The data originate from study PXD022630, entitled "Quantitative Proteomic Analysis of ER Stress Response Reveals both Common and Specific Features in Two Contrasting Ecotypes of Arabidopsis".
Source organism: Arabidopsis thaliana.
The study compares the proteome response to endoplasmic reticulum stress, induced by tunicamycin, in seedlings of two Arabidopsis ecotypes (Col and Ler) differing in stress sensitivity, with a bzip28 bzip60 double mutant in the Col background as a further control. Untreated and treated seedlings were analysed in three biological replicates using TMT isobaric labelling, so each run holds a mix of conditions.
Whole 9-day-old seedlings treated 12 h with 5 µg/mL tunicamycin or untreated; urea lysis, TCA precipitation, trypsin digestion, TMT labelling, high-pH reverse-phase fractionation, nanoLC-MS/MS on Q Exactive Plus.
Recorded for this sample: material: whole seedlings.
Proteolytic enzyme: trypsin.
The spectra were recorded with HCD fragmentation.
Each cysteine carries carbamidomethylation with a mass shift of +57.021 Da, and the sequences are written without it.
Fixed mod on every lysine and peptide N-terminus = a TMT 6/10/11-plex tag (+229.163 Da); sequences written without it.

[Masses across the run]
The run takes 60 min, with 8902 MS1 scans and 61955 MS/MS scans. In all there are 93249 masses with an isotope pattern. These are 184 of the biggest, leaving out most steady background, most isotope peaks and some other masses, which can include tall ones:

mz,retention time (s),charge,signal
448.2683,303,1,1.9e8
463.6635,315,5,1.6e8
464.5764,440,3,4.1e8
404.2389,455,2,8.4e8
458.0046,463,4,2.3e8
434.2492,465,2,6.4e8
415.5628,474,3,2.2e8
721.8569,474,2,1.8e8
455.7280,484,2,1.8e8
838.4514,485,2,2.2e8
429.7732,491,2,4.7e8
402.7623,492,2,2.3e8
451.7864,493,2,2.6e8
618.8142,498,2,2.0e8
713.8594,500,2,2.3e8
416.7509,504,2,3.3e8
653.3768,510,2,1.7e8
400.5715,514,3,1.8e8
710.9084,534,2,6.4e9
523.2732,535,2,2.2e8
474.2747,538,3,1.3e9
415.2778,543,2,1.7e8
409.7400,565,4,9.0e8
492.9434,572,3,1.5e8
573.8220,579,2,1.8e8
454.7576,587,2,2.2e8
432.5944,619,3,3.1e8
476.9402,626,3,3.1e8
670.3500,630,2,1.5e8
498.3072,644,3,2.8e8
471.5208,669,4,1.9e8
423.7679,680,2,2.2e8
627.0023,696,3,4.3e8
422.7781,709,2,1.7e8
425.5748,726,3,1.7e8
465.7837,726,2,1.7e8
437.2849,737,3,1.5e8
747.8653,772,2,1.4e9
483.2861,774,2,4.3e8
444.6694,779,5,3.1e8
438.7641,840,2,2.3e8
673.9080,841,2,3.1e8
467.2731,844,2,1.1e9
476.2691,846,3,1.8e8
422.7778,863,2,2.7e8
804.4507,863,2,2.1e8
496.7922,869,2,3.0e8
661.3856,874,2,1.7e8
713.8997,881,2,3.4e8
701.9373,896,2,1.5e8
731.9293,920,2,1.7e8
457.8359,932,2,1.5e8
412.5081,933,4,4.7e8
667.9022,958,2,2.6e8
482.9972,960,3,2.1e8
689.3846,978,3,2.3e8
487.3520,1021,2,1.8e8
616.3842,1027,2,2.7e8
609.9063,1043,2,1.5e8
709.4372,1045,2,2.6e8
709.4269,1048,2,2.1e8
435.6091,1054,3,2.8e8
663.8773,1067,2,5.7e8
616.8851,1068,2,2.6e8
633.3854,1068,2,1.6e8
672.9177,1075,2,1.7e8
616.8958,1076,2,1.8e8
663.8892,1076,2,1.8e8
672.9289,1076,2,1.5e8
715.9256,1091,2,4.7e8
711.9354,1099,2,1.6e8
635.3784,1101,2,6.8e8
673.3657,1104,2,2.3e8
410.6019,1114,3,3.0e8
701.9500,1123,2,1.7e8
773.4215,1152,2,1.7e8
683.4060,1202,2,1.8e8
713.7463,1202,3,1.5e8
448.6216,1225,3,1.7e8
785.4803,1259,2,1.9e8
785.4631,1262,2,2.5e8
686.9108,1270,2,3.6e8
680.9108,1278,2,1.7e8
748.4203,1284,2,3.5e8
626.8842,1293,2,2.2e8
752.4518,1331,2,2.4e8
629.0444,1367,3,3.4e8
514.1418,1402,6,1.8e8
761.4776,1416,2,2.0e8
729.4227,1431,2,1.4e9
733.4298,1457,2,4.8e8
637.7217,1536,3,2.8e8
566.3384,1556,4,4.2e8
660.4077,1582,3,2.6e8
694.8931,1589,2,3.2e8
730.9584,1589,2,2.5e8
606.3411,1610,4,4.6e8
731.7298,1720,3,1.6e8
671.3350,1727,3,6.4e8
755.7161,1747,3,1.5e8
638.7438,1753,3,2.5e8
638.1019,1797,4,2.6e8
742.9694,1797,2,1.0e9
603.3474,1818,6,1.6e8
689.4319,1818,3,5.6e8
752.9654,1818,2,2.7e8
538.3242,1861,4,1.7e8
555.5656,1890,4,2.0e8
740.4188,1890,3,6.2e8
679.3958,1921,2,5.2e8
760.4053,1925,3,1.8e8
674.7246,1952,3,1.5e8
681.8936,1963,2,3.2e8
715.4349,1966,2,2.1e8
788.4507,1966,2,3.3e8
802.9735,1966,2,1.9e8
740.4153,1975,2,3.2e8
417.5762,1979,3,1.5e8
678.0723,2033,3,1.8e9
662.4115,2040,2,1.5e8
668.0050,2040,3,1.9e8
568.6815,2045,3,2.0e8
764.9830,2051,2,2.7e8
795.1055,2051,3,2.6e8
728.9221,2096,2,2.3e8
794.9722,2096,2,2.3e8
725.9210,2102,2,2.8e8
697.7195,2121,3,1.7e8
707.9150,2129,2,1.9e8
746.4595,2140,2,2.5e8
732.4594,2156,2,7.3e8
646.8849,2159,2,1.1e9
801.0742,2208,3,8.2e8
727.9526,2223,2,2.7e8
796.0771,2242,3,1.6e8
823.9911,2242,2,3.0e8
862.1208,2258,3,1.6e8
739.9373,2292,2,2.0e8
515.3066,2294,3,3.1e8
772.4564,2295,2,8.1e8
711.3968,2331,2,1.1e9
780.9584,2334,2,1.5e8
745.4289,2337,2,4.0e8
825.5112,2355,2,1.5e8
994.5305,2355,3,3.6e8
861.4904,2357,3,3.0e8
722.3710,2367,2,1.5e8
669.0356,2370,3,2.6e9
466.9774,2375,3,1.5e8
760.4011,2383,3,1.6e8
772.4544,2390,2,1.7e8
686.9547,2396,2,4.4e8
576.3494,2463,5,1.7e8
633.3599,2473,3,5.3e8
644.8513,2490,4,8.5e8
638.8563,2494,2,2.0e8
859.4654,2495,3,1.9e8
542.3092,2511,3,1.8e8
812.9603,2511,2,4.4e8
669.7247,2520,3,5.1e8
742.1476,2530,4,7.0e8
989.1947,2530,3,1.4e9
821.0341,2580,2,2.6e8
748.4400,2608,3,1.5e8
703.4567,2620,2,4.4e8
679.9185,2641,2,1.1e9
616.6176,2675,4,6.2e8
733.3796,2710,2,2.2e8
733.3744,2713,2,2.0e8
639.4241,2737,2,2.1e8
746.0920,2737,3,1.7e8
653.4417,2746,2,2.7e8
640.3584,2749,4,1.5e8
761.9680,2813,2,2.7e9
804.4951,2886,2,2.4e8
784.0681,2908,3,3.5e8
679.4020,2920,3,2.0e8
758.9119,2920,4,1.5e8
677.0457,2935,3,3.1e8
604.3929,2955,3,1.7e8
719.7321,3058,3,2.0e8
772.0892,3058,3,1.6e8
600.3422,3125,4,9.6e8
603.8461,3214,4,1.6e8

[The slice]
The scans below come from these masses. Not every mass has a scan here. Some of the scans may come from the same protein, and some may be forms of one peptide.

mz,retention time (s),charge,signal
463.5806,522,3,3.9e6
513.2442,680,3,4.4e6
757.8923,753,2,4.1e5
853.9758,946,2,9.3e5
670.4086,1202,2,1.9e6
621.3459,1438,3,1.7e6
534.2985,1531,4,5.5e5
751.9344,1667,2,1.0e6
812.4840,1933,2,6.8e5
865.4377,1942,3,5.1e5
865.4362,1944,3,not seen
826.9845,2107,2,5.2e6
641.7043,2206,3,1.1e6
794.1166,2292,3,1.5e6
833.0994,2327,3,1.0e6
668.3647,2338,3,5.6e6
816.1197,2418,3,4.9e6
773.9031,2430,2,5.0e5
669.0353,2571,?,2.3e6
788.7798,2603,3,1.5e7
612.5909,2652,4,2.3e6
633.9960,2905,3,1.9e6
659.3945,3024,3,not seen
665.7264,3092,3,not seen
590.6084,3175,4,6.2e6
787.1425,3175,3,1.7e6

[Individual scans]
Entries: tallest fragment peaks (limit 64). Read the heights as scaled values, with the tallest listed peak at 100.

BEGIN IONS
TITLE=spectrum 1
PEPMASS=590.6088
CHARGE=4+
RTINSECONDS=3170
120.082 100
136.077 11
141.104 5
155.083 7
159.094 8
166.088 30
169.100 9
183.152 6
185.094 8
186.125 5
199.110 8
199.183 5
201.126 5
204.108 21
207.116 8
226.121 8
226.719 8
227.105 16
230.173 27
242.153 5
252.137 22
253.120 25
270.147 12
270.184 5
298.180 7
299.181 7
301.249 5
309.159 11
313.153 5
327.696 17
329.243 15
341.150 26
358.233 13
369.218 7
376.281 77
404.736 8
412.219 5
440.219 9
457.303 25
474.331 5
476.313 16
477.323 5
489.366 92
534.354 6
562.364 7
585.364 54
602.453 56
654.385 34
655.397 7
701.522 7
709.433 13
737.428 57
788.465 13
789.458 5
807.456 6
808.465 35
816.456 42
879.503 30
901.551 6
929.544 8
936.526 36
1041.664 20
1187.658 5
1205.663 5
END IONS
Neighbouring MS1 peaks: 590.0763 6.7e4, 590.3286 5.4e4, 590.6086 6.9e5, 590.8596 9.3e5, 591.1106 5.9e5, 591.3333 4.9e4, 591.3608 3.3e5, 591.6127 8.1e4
Assigned peaks: 376.281 (y1 +K) | 489.366 (y2 +L) | 602.453 (y3 +L) | 701.522 (y4 +V) | 1041.664 (y7 +PEN) | 329.243 (b1 +V) | 476.313 (b2 +F) | 737.428 (b4 +NF) | 808.465 (b5 +A) | 879.503 (b6 +A) | 936.526 (b7 +G) | 1205.663 (b10 +PAT) | 1187.658 (b10-H2O) | 301.249 (a1) | 562.364 (a3) | 709.433 (a4) | 141.104 (int(PA-CO)) | 155.083 (int(GP)) | 169.100 (int(PA)) | 199.110 (int(PE-CO)) | 226.121 (int(AGP)) | 227.105 (int(PE)) | 252.137 (int(PAT-H2O)) | 270.147 (int(PAT)) | 341.150 (int(PEN)) | 440.219 (int(PENV)) | 120.082 (immonium F) | 230.173 (cleaved tag) | 477.323 (b2 isotope)
Best match: VFNFAAGPATLPENVLLK
Confidence: firm
Competing matches: none in contention

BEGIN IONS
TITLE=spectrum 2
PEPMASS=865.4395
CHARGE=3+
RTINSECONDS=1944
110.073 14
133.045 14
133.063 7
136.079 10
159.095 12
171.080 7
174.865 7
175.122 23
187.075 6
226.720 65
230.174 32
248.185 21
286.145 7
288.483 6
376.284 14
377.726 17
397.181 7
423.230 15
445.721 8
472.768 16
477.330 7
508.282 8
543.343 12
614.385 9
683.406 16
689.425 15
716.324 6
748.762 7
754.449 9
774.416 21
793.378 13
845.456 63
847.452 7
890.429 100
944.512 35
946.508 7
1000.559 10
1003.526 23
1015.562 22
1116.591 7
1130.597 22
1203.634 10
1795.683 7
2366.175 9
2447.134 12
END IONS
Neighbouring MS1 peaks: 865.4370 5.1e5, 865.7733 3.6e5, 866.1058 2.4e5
Assigned peaks: 175.122 (y1 +R) | 793.378 (y8) | 890.429 (y9 +P) | 445.721 (y9++) | 1003.526 (y10 +L) | 1116.591 (y11 +I) | 1203.634 (y12 +S) | 543.343 (b3 +ALE) | 614.385 (b4 +A) | 774.416 (b5 +C) | 845.456 (b6 +A) | 944.512 (b7 +V) | 1015.562 (b8 +A) | 1130.597 (b9 +D) | 187.075 (int(AD)) | 286.145 (int(VAD)) | 133.045 (immonium C(cam)) | 230.174 (cleaved tag)
Best match: ALEACAVADCTSILPGGSCSGIR
Confidence: firm
Competing matches: none in contention

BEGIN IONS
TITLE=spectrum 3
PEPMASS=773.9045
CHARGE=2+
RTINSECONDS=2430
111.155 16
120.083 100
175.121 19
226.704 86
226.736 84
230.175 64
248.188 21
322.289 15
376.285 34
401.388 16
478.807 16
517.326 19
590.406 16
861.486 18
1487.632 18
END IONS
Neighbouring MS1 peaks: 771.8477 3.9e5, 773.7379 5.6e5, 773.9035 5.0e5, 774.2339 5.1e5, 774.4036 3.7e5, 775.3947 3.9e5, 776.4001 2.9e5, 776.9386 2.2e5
Assigned peaks: none made
Best match: unidentified

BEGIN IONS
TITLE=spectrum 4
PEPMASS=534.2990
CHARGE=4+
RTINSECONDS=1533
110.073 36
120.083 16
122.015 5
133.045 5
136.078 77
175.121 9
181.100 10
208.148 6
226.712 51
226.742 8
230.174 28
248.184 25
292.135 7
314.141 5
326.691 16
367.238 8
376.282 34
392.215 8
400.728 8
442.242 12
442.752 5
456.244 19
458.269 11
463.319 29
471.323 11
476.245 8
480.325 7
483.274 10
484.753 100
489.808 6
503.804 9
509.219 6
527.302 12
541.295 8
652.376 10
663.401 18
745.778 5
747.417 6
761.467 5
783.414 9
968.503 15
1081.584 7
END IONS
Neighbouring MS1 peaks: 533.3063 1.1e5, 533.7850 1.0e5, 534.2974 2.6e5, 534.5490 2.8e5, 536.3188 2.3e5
Assigned peaks: 376.282 (y1 +K) | 463.319 (y2 +S) | 663.401 (y4 +EA) | 527.302 (y7++ +VYQ) | 367.238 (b1 +H) | 480.325 (b2 +L) | 652.376 (b4 +GD) | 326.691 (b4++) | 783.414 (b5 +M) | 392.215 (b5++) | 456.244 (b6++ +Q) | 968.503 (b7 +G) | 484.753 (b7++) | 1081.584 (b8 +L) | 541.295 (b8++) | 476.245 (b7-NH3++) | 292.135 (int(YQ)) | 110.073 (immonium H) | 136.078 (immonium Y) | 230.174 (cleaved tag)
Best match: HLGDMQGLVYQEASK
Confidence: firm
Competing matches: none in contention

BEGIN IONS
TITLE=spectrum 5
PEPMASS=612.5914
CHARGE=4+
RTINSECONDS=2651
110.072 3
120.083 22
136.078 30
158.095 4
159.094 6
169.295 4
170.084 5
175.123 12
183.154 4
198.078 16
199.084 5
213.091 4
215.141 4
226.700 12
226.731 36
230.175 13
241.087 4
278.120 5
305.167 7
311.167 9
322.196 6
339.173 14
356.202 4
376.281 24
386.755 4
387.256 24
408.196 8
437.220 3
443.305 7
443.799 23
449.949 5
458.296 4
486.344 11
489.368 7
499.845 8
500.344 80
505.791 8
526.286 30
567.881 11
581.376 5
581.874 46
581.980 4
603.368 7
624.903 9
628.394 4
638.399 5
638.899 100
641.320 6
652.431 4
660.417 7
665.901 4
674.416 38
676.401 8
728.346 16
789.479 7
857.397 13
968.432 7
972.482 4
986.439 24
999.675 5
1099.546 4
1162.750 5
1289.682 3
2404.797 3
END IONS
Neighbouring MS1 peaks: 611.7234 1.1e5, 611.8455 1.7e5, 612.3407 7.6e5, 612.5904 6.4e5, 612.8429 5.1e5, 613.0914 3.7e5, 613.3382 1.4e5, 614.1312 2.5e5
Assigned peaks: 175.123 (y1 +R) | 322.196 (y2 +F) | 526.286 (y4 +GF) | 641.320 (y5 +N[+0.9840]) | 728.346 (y6 +S) | 857.397 (y7 +E) | 986.439 (y8 +E) | 1099.546 (y9 +I) | 387.256 (b3++ +KAD) | 443.799 (b4++ +L) | 999.675 (b5 +L) | 500.344 (b5++) | 1162.750 (b6 +Y) | 581.874 (b6++) | 638.899 (b7++ +N) | 674.416 (b8++ +A) | 158.095 (y1-NH3) | 305.167 (y2-NH3) | 968.432 (y8-H2O) | 665.901 (b8-NH3++) | 278.120 (int(YN)) | 120.083 (immonium F) | 136.078 (immonium Y) | 230.175 (cleaved tag)
Best match: KADLLYNAIEESN[+0.9840]GFFR with an M+1 precursor
Confidence: good
Competing matches: none in contention

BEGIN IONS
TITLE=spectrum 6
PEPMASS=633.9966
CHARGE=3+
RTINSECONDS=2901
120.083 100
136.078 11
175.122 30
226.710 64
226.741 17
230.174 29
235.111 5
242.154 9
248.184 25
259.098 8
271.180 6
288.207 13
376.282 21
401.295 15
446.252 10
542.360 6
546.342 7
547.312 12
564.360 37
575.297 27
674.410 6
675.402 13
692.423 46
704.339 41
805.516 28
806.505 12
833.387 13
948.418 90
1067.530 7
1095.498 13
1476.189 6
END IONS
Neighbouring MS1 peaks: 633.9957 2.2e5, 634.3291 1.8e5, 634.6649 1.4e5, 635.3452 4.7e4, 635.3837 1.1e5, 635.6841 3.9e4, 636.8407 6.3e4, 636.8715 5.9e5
Assigned peaks: 175.122 (y1 +R) | 288.207 (y2 +L) | 401.295 (y3 +L) | 564.360 (y4 +Y) | 692.423 (y5 +Q) | 805.516 (y6 +L) | 446.252 (b2 +SE) | 575.297 (b3 +E) | 704.339 (b4 +E) | 833.387 (b5 +E) | 948.418 (b6 +D) | 1095.498 (b7 +F) | 271.180 (y2-NH3) | 546.342 (y4-H2O) | 675.402 (y5-NH3) | 242.154 (int(LQ)) | 259.098 (int(EE)) | 120.083 (immonium F) | 136.078 (immonium Y) | 230.174 (cleaved tag) | 806.505 (y6 isotope)
Best match: SEEEEDFLQYLLR
Confidence: firm
Competing matches: none in contention

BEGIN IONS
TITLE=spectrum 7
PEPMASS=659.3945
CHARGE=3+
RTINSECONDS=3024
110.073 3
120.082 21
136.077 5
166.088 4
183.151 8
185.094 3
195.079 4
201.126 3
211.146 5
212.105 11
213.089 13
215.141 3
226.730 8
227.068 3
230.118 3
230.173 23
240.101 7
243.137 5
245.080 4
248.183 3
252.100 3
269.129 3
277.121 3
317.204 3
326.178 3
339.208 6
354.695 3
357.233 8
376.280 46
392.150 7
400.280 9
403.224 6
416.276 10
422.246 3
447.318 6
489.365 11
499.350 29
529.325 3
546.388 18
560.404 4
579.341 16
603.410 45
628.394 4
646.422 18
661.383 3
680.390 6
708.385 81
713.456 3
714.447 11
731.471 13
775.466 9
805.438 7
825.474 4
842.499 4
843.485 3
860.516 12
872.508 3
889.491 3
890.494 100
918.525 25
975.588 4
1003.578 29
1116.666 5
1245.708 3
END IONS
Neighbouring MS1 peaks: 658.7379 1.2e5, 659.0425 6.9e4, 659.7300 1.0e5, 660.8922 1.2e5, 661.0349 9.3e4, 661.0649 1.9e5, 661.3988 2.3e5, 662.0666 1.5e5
Assigned peaks: 376.280 (y1 +K) | 489.365 (y2 +L) | 546.388 (y3 +G) | 603.410 (y4 +G) | 731.471 (y5 +Q) | 860.516 (y6 +E) | 400.280 (b2 +GL) | 499.350 (b3 +V) | 646.422 (b4 +F) | 775.466 (b5 +E) | 890.494 (b6 +D) | 1003.578 (b7 +L) | 1116.666 (b8 +L) | 1245.708 (b9 +E) | 714.447 (y5-NH3) | 842.499 (y6-H2O) | 843.485 (y6-NH3) | 422.246 (y6-NH3++) | 975.588 (a7) | 215.141 (int(LE-CO)) | 227.068 (int(ED-H2O)) | 243.137 (int(LE)) | 245.080 (int(ED)) | 277.121 (int(FE)) | 392.150 (int(FED)) | 120.082 (immonium F) | 230.173 (cleaved tag)
Best match: GLVFEDLLEQGGLK
Confidence: firm
Competing matches: none in contention

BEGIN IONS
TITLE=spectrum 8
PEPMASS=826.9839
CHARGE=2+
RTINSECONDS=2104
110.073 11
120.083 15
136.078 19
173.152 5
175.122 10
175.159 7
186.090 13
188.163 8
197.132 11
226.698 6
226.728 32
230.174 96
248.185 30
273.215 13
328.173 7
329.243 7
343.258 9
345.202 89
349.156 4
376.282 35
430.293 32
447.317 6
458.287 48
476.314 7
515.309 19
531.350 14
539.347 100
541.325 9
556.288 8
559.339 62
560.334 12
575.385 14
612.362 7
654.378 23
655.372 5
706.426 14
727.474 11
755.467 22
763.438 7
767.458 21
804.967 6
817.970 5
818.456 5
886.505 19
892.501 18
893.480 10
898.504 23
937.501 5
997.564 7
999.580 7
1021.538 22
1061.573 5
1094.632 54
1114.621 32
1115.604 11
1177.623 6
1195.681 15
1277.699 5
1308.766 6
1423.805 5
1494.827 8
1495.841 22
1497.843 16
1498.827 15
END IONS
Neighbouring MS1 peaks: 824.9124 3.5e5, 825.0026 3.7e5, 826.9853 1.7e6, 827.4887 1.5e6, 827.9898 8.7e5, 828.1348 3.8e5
Assigned peaks: 376.282 (y1 +K) | 539.347 (y2 +Y) | 654.378 (y3 +D) | 767.458 (y4 +L) | 898.504 (y5 +M) | 1094.632 (y7 +PV) | 1195.681 (y8 +T) | 1308.766 (y9 +I) | 345.202 (b1 +D) | 458.287 (b2 +I) | 559.339 (b3 +T) | 755.467 (b5 +PV) | 886.505 (b6 +M) | 999.580 (b7 +L) | 1114.621 (b8 +D) | 1277.699 (b9 +Y) | 541.325 (b3-H2O) | 430.293 (a2) | 727.474 (a5) | 817.970 (p-H2O++) | 197.132 (int(PV)) | 328.173 (int(PVM)) | 556.288 (int(PVMLD)) | 136.078 (immonium Y) | 230.174 (cleaved tag) | 560.334 (b3 isotope) | 655.372 (y3 isotope)
Best match: DITPVMLDYK
Confidence: firm
Competing matches: none in contention

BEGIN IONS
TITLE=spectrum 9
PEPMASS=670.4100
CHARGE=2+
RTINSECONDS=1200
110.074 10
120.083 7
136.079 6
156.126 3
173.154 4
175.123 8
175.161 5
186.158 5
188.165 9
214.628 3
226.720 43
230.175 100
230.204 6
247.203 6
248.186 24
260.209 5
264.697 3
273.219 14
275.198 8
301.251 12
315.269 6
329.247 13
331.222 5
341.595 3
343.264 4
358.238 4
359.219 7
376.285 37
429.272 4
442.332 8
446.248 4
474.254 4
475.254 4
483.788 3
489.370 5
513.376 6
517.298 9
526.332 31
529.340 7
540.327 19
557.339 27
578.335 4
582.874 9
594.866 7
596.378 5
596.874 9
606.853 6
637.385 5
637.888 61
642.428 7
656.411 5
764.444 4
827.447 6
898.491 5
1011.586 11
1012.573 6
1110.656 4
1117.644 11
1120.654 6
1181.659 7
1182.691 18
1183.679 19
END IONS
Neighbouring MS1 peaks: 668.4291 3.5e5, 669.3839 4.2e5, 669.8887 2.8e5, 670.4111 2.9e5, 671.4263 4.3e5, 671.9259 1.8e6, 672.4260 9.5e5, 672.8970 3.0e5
Assigned peaks: 175.123 (y1 +R) | 446.248 (y3 +RD) | 517.298 (y4 +A) | 827.447 (y8) | 898.491 (y9 +A) | 1011.586 (y10 +I) | 329.247 (b1 +V) | 442.332 (b2 +I) | 513.376 (b3 +A) | 301.251 (a1) | 230.175 (cleaved tag) | 1012.573 (y10 isotope)
Best match: VIAVGPGARDR
Confidence: fair
Competing matches: none in contention

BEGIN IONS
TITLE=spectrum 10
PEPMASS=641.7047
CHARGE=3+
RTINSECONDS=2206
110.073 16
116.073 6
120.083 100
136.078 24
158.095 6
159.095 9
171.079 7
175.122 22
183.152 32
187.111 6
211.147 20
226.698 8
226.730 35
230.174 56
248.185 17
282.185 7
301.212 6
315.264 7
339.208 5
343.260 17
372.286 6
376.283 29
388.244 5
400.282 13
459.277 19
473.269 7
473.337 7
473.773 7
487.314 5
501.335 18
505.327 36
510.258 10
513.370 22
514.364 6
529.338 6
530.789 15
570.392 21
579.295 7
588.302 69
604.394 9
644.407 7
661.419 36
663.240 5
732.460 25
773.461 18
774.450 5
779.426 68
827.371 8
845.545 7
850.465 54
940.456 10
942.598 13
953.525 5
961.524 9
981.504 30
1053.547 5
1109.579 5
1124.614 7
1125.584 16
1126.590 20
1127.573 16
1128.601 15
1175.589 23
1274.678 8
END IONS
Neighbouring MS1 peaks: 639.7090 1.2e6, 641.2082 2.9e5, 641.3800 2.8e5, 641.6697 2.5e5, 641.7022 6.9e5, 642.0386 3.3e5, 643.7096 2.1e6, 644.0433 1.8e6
Assigned peaks: 376.283 (y1 +K) | 505.327 (y2 +E) | 604.394 (y3 +V) | 661.419 (y4 +G) | 732.460 (y5 +A) | 845.545 (y6 +L) | 942.598 (y7 +P) | 301.212 (b1 +A) | 388.244 (b2 +S) | 501.335 (b3 +I) | 779.426 (b5 +YN[+0.9840]) | 850.465 (b6 +A) | 981.504 (b7 +M) | 487.314 (y2-H2O) | 473.337 (a3) | 953.525 (a7) | 282.185 (int(PLA)) | 339.208 (int(PLAG)) | 136.078 (immonium Y) | 230.174 (cleaved tag)
Best match: ASIYN[+0.9840]AMPLAGVEK
Confidence: firm
Competing matches: none in contention

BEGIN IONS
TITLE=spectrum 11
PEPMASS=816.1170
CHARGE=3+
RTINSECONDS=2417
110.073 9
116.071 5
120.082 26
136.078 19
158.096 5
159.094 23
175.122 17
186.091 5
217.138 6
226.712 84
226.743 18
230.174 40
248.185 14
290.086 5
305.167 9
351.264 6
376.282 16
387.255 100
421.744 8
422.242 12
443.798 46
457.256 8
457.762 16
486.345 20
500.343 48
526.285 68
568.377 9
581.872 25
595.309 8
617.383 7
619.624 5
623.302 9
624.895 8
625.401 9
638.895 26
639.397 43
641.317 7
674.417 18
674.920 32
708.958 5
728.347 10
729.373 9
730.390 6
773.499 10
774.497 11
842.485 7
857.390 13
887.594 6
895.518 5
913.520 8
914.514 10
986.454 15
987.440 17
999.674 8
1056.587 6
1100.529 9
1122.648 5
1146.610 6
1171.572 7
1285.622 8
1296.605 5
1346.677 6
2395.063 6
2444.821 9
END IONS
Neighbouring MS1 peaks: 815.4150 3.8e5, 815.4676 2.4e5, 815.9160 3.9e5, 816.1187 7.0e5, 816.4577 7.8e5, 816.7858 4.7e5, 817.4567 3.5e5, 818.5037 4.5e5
Assigned peaks: 175.122 (y1 +R) | 526.285 (y4 +GFF) | 641.317 (y5 +N[+0.9840]) | 728.347 (y6 +S) | 857.390 (y7 +E) | 773.499 (b3 +KAD) | 387.255 (b3++) | 443.798 (b4++ +L) | 999.674 (b5 +L) | 500.343 (b5++) | 581.872 (b6++ +Y) | 638.895 (b7++ +N) | 674.417 (b8++ +A) | 158.096 (y1-NH3) | 305.167 (y2-NH3) | 186.091 (int(NA)) | 120.082 (immonium F) | 136.078 (immonium Y) | 230.174 (cleaved tag)
Best match: KADLLYNAIEESN[+0.9840]GFFR
Confidence: firm
Competing matches: none in contention

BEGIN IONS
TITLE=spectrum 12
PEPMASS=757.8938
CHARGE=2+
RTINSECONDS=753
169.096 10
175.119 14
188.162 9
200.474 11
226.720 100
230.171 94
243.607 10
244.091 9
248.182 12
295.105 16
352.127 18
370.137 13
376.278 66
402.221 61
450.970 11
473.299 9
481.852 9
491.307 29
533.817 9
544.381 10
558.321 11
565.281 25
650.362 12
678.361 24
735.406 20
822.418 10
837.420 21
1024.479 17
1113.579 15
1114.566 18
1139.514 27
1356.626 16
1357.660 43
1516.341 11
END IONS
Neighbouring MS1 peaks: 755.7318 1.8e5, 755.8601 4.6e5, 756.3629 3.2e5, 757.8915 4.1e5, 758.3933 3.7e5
Assigned peaks: 376.278 (y1 +K) | 491.307 (y2 +D) | 837.420 (y6) | 1113.579 (y8 +YL) | 402.221 (b2 +GD) | 565.281 (b3 +Y) | 678.361 (b4 +L) | 735.406 (b5 +G) | 822.418 (b6 +S) | 1024.479 (b8 +SD) | 1139.514 (b9 +D) | 473.299 (y2-H2O) | 230.171 (cleaved tag) | 1114.566 (y8 isotope)
Best match: GDYLGSSDDK
Confidence: firm
Competing matches: none in contention

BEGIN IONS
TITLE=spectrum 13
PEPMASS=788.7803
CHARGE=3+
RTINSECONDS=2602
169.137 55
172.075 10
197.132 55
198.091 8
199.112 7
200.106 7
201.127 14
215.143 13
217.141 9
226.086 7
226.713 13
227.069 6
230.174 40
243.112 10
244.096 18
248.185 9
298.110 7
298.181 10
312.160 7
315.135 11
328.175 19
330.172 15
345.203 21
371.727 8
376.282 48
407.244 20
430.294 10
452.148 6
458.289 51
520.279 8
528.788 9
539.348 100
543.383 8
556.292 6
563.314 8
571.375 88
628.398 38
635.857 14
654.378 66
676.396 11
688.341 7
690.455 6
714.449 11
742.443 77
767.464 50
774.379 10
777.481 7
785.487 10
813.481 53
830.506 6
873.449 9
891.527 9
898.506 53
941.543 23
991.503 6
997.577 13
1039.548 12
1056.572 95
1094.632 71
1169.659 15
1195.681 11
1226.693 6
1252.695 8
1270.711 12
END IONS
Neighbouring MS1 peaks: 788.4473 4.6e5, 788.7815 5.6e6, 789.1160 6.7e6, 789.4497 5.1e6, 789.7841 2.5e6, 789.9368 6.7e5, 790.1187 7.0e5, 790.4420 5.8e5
Compared with scan 8, the neutral mass is about 711.37 Da heavier. The peaks in common include that scan's b2, y1, y2, y3, y4, y5, y7 and y8. Moved by the same mass: scan 8's b3 to 1270.711 (b10 here).
Assigned peaks: 376.282 (y1 +K) | 539.348 (y2 +Y) | 654.378 (y3 +D) | 767.464 (y4 +L) | 898.506 (y5 +M) | 997.577 (y6 +V) | 1094.632 (y7 +P) | 1195.681 (y8 +T) | 345.203 (b1 +D) | 458.289 (b2 +L) | 571.375 (b3 +I) | 628.398 (b4 +G) | 742.443 (b5 +N) | 813.481 (b6 +A) | 941.543 (b7 +Q) | 1056.572 (b8 +D) | 1169.659 (b9 +I) | 1270.711 (b10 +T) | 1039.548 (b8-NH3) | 1252.695 (b10-H2O) | 430.294 (a2) | 543.383 (a3) | 714.449 (a5) | 785.487 (a6) | 169.137 (int(PV-CO)) | 172.075 (int(GN)) | 197.132 (int(PV)) | 199.112 (int(TP)) | 200.106 (int(AQ)) | 215.143 (int(IT)) | 243.112 (int(GNA)) | 244.096 (int(QD)) | 298.181 (int(TPV)) | 312.160 (int(DIT-H2O)) | 315.135 (int(AQD)) | 328.175 (int(PVM)) | 330.172 (int(DIT)) | 556.292 (int(PVMLD)) | 230.174 (cleaved tag)
Best match: DLIGNAQDITPVMLDYK
Confidence: firm
Competing matches: none in contention

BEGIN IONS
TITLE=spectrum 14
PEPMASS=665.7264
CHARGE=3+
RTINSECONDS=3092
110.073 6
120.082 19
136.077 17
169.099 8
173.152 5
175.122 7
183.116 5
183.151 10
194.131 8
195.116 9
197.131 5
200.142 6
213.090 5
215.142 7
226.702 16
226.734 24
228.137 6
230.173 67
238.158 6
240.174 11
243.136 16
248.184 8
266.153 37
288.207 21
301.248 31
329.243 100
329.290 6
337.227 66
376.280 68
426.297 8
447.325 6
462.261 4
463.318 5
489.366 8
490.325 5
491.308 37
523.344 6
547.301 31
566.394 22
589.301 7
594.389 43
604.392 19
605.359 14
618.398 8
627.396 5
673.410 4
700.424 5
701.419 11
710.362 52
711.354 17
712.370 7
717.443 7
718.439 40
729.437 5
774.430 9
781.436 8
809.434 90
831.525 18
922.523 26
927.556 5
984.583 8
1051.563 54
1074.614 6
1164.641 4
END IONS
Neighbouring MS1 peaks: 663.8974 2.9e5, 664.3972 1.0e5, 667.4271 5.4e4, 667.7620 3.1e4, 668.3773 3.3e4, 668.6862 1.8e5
Assigned peaks: 376.280 (y1 +K) | 491.308 (y2 +D) | 604.392 (y3 +L) | 718.439 (y4 +N) | 831.525 (y5 +L) | 547.301 (b3 +TTD) | 710.362 (b4 +Y) | 809.434 (b5 +V) | 922.523 (b6 +L) | 1051.563 (b7 +E) | 1164.641 (b8 +I) | 700.424 (y4-H2O) | 701.419 (y4-NH3) | 781.436 (a5) | 136.077 (immonium Y) | 230.173 (cleaved tag) | 711.354 (b4 isotope) | 712.370 (b4 2nd isotope)
Best match: TTDYVLEILNLDK
Confidence: firm
Competing matches: none in contention

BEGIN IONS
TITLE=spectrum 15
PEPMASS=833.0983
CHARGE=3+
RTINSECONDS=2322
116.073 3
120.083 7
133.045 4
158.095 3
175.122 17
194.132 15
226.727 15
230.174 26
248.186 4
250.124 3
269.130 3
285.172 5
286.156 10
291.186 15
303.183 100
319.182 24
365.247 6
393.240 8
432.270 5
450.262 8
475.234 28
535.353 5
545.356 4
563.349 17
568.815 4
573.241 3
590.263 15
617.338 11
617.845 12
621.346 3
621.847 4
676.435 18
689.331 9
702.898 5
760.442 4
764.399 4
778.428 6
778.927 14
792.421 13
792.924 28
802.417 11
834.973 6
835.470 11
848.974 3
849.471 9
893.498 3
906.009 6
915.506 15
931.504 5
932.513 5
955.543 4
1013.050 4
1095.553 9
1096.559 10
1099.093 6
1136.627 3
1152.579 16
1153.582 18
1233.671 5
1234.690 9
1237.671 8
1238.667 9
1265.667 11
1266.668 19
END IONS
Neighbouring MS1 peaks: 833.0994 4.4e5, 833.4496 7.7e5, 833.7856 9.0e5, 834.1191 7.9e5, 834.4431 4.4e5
Assigned peaks: none made
Best match: no peptide assigned

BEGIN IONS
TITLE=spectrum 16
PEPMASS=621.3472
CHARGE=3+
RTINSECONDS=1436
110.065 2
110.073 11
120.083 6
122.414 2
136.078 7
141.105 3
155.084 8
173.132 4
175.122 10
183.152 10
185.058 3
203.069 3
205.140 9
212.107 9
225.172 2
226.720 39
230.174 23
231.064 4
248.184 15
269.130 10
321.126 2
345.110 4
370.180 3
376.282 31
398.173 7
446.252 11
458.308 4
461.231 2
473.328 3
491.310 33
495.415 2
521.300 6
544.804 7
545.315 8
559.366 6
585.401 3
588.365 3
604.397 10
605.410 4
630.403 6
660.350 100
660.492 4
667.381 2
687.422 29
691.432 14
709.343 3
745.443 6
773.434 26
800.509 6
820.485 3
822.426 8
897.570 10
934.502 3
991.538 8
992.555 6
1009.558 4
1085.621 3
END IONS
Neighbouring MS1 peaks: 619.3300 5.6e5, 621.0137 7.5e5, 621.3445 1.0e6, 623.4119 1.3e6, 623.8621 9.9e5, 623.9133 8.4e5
Assigned peaks: 376.282 (y1 +K) | 491.310 (y2 +D) | 604.397 (y3 +L) | 691.432 (y4 +S) | 820.485 (y5 +E) | 934.502 (y7 +GG) | 991.538 (y8 +G) | 544.804 (y9++ +P) | 446.252 (b2 +TD) | 545.315 (b3 +V) | 660.350 (b4 +D) | 773.434 (b5 +I) | 745.443 (a5) | 155.084 (int(PG)) | 212.107 (int(PGG)) | 269.130 (int(PGGG)) | 398.173 (int(PGGGE)) | 230.174 (cleaved tag) | 605.410 (y3 isotope) | 992.555 (y8 isotope)
Best match: TDVDIPGGGESLDK with an M+1 precursor
Confidence: firm
Competing matches: none in contention

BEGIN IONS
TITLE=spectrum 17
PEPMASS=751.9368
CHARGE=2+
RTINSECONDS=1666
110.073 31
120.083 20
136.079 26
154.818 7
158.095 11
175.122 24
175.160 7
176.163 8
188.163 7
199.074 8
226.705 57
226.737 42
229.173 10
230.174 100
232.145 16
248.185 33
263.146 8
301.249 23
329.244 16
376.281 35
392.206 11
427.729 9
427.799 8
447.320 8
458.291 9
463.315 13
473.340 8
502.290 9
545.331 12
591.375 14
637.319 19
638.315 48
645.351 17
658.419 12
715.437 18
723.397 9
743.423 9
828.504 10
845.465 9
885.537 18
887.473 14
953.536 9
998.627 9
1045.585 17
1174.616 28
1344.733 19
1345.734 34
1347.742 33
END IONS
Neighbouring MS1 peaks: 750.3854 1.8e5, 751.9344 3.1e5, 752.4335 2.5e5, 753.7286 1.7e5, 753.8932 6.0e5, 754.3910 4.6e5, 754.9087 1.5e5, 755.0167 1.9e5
Assigned peaks: 175.122 (y1 +R) | 232.145 (y2 +G) | 845.465 (y9) | 1045.585 (y11 +SL) | 1174.616 (y12 +E) | 329.244 (b1 +V) | 458.291 (b2 +E) | 545.331 (b3 +S) | 658.419 (b4 +L) | 715.437 (b5 +G) | 828.504 (b6 +L) | 885.537 (b7 +G) | 998.627 (b8 +L) | 158.095 (y1-NH3) | 301.249 (a1) | 743.423 (p-NH3++) | 230.174 (cleaved tag)
Best match: VESLGLGLSGEGR
Confidence: firm
Competing matches: none in contention

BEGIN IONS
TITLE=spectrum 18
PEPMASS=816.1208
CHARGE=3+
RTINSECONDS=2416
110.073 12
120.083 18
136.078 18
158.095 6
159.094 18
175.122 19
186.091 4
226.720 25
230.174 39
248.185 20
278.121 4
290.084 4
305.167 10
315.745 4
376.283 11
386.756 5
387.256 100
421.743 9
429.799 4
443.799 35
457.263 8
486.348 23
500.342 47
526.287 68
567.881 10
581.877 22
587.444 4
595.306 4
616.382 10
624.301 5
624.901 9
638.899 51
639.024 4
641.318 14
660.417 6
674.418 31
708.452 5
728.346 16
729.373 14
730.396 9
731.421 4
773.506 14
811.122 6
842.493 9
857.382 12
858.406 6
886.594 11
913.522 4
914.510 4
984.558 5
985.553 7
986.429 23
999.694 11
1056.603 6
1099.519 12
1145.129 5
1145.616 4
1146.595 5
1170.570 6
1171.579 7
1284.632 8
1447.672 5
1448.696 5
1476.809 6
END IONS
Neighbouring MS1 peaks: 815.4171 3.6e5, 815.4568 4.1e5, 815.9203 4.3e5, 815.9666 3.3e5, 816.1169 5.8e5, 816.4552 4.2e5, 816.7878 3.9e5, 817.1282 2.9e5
The same precursor as scan 11 and at about the same time. Shared peaks include that scan's b5++, b6++, b7++, b8++, y1, y4, y5 and y6.
Assigned peaks: 175.122 (y1 +R) | 526.287 (y4 +GFF) | 641.318 (y5 +N[+0.9840]) | 728.346 (y6 +S) | 986.429 (y8 +EE) | 1099.519 (y9 +I) | 1170.570 (y10 +A) | 1447.672 (y12 +YN) | 587.444 (b1 +K) | 773.506 (b3 +AD) | 387.256 (b3++) | 886.594 (b4 +L) | 443.799 (b4++) | 500.342 (b5++ +L) | 581.877 (b6++ +Y) | 638.899 (b7++ +N) | 674.418 (b8++ +A) | 158.095 (y1-NH3) | 305.167 (y2-NH3) | 186.091 (int(NA)) | 278.121 (int(YN)) | 120.083 (immonium F) | 136.078 (immonium Y) | 230.174 (cleaved tag) | 1171.579 (y10 isotope) | 1448.696 (y12 isotope)
Best match: KADLLYNAIEESN[+0.9840]GFFR
Confidence: firm
Competing matches: none in contention

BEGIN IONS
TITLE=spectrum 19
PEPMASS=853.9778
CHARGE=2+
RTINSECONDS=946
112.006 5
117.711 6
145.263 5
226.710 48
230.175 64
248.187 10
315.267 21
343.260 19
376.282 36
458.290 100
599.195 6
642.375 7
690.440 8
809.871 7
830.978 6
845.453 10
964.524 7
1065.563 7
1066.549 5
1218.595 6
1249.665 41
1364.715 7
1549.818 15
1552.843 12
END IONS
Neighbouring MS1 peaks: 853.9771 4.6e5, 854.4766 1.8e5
Assigned peaks: 376.282 (y1 +K) | 690.440 (y4 +NSI) | 964.524 (y6 +NC) | 1065.563 (y7 +T) | 1249.665 (y9 +PS) | 1364.715 (y10 +D) | 343.260 (b1 +I) | 458.290 (b2 +D) | 642.375 (b4 +PS) | 1218.595 (b9) | 315.267 (a1) | 845.453 (p-NH3++) | 230.175 (cleaved tag) | 1066.549 (y7 isotope)
Best match: IDPSTNCNSIK
Confidence: firm
Competing matches: none in contention

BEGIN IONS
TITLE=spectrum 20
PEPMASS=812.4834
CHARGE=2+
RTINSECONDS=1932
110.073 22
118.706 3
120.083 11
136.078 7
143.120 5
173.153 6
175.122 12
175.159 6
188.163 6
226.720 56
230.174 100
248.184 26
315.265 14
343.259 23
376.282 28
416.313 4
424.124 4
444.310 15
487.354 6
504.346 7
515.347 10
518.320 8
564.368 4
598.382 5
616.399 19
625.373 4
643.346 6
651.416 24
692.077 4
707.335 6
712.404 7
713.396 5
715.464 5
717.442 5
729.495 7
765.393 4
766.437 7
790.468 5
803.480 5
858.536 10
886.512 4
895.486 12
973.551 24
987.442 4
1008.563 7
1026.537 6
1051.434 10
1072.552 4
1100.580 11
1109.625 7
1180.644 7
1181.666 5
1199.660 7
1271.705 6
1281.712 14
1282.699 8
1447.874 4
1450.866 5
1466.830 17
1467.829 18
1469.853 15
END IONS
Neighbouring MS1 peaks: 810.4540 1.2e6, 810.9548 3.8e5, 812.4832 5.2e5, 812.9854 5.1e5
Assigned peaks: 376.282 (y1 +K) | 504.346 (y2 +Q) | 651.416 (y3 +F) | 766.437 (y4 +D) | 895.486 (y5 +E) | 1008.563 (y6 +I) | 1109.625 (y7 +T) | 1180.644 (y8 +A) | 1281.712 (y9 +T) | 343.259 (b1 +L) | 444.310 (b2 +T) | 515.347 (b3 +A) | 616.399 (b4 +T) | 729.495 (b5 +I) | 858.536 (b6 +E) | 973.551 (b7 +D) | 598.382 (b4-H2O) | 315.265 (a1) | 416.313 (a2) | 487.354 (a3) | 803.480 (p-H2O++) | 120.083 (immonium F) | 230.174 (cleaved tag) | 1181.666 (y8 isotope) | 1282.699 (y9 isotope)
Best match: LTATIEDFQK
Confidence: firm
Competing matches: none in contention

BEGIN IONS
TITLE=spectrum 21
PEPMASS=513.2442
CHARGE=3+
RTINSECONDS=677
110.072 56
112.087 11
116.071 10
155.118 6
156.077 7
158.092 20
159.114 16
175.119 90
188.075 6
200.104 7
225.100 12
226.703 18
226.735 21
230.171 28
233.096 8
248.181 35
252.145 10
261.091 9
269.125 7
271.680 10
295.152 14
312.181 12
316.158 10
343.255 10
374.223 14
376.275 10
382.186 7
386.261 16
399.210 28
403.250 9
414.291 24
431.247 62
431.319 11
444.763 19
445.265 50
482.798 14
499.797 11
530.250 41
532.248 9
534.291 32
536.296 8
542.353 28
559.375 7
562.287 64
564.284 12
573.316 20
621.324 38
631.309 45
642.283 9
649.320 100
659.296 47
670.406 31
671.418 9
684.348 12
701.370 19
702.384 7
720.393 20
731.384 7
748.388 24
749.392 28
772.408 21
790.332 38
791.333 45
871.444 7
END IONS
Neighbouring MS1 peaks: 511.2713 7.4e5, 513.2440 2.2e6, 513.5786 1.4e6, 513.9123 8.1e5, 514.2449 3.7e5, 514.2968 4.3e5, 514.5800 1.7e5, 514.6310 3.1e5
Assigned peaks: 175.119 (y1 +R) | 312.181 (y2 +H) | 399.210 (y3 +S) | 200.104 (y3++) | 530.250 (y4 +M) | 659.296 (y5 +E) | 790.332 (y6 +M) | 374.223 (b2 +GS) | 431.247 (b3 +G) | 562.287 (b4 +M) | 649.320 (b5 +S) | 748.388 (b6 +V) | 158.092 (y1-NH3) | 295.152 (y2-NH3) | 382.186 (y3-NH3) | 631.309 (b5-H2O) | 403.250 (a3) | 534.291 (a4) | 621.324 (a5) | 720.393 (a6) | 225.100 (int(SH)) | 233.096 (int(ME-CO)) | 261.091 (int(ME)) | 110.072 (immonium H) | 112.087 (immonium R-NH3) | 230.171 (cleaved tag)
Best match: GSGMSVMEMSHR
Confidence: good
Competing matches: none in contention

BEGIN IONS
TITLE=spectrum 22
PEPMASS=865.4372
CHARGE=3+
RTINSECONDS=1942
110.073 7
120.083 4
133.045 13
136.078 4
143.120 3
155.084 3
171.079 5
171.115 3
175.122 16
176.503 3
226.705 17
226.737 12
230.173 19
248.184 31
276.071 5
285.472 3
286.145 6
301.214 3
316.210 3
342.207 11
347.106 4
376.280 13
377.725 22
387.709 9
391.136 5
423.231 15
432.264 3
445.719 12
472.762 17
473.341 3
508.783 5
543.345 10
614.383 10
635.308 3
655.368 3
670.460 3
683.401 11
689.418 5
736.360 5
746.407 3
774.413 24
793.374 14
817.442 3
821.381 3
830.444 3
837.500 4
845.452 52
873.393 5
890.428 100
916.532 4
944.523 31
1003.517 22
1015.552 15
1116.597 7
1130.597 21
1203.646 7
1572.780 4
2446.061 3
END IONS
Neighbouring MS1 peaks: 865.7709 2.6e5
Same precursor as scan 2 and at about the same time. Shared peaks include scan 2's b9, y1, y8, y9, y9++, y10, y11 and y12.
Assigned peaks: 175.122 (y1 +R) | 432.264 (y4 +SGI) | 736.360 (y7 +GSC) | 793.374 (y8 +G) | 890.428 (y9 +P) | 445.719 (y9++) | 1003.517 (y10 +L) | 1116.597 (y11 +I) | 1203.646 (y12 +S) | 301.214 (b1 +A) | 543.345 (b3 +LE) | 614.383 (b4 +A) | 774.413 (b5 +C) | 845.452 (b6 +A) | 944.523 (b7 +V) | 1015.552 (b8 +A) | 1130.597 (b9 +D) | 873.393 (y9-NH3) | 916.532 (a7) | 143.120 (int(AV-CO)) | 155.084 (int(PG)) | 171.115 (int(AV)) | 276.071 (int(DC)) | 286.145 (int(VAD)) | 347.106 (int(ADC)) | 133.045 (immonium C(cam)) | 230.173 (cleaved tag)
Best match: ALEACAVADCTSILPGGSCSGIR
Confidence: firm
Competing matches: none in contention

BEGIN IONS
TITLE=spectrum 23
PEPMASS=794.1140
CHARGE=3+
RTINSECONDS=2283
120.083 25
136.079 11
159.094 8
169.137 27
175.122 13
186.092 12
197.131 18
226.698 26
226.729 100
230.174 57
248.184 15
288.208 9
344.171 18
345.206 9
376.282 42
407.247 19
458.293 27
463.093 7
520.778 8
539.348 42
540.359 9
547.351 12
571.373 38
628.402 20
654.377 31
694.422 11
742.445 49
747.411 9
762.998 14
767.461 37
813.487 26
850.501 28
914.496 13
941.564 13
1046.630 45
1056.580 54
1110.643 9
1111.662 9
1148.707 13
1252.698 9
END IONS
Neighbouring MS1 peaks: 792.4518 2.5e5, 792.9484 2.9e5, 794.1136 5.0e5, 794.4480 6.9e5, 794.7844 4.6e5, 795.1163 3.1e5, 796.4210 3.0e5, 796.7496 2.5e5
Against scan 13, this peptide measures about 16.00 Da heavier. Recurring here: that scan's b5, b6, b7, b8, y1, y2, y3 and y4. Shifted by that mass: that scan's y5 to 914.496, y7 to 1110.643.
Assigned peaks: 376.282 (y1 +K) | 539.348 (y2 +Y) | 654.377 (y3 +D) | 767.461 (y4 +L) | 914.496 (y5 +M[+15.9949]) | 1110.643 (y7 +PV) | 345.206 (b1 +D) | 458.293 (b2 +L) | 571.373 (b3 +I) | 628.402 (b4 +G) | 742.445 (b5 +N) | 813.487 (b6 +A) | 941.564 (b7 +Q) | 1056.580 (b8 +D) | 850.501 (y5-CH4SO) | 1046.630 (y7-CH4SO) | 1252.698 (b10-H2O) | 169.137 (int(PV-CO)) | 186.092 (int(NA)) | 197.131 (int(PV)) | 344.171 (int(PVM[+15.9949])) | 136.079 (immonium Y) | 230.174 (cleaved tag) | 540.359 (y2 isotope) | 1111.662 (y7 isotope)
Best match: DLIGNAQDITPVM[+15.9949]LDYK
Confidence: firm
Competing matches: none in contention

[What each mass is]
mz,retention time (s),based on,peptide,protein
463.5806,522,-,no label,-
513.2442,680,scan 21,GSGMSVMEMSHR,PSAT1 (or a close relative)
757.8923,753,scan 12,GDYLGSSDDK,NERD
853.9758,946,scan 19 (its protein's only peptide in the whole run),IDPSTNCNSIK,LTP10 (rests on one peptide)
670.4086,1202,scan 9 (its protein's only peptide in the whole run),VIAVGPGARDR (uncertain),"T26J12.12, if the peptide is right (rests on one peptide)"
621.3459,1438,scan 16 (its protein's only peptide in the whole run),TDVDIPGGGESLDK with an M+1 precursor,At3g50520 (rests on one peptide)
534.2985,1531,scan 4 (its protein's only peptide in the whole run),HLGDMQGLVYQEASK,At3g50520 (rests on one peptide)
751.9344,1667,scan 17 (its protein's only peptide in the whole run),VESLGLGLSGEGR,S-ACP-DES3 (rests on one peptide)
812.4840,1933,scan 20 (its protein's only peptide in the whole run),LTATIEDFQK,hypothetical protein (A0A384L9K6) (rests on one peptide)
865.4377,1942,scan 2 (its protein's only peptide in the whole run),ALEACAVADCTSILPGGSCSGIR,At5g58480 (rests on one peptide)
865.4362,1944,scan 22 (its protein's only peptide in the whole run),ALEACAVADCTSILPGGSCSGIR,At5g58480 (rests on one peptide)
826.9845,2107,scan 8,DITPVMLDYK,PSAT1 (or a close relative)
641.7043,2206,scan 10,ASIYN[+0.9840]AMPLAGVEK,PSAT1 (or a close relative)
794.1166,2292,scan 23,DLIGNAQDITPVM[+15.9949]LDYK,PSAT1
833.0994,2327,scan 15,no label,-
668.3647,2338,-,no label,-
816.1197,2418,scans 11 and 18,KADLLYNAIEESN[+0.9840]GFFR,PSAT1
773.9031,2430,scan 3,no label,-
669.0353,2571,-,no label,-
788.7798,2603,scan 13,DLIGNAQDITPVMLDYK,PSAT1
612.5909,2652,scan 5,KADLLYNAIEESN[+0.9840]GFFR with an M+1 precursor,PSAT1
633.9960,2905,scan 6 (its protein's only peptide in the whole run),SEEEEDFLQYLLR,Cytochrome P450 (A0A5S9XVJ2) (rests on one peptide)
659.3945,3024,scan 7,GLVFEDLLEQGGLK,PSAT1
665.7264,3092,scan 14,TTDYVLEILNLDK,NERD
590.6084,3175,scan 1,VFNFAAGPATLPENVLLK,PSAT1
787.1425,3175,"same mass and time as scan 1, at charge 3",VFNFAAGPATLPENVLLK,PSAT1

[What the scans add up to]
- Scans 1, 5, 7, 8, 10, 11, 13, 18, 21 and 23: 7 peptides of Phosphoserine aminotransferase 1, chloroplastic (PSAT1, Q96255). These scans cover residues 73-90, 100-111, 280-296, 317-330, 339-355 and 404-417 of its 430 residues. 3 of the peptides could also come from a close relative.
- Scans 4 and 16: 2 peptides of Phosphoglycerate mutase-like protein 4 (At3g50520, Q9SCS3). These scans cover residues 98-112 and 126-139 of its 230 residues.
- Scans 12 and 14: 2 peptides of Zinc finger CCCH domain-containing protein 19 (NERD, Q9SIV5). These scans cover residues 1013-1025 and 1227-1236 of its 1773 residues.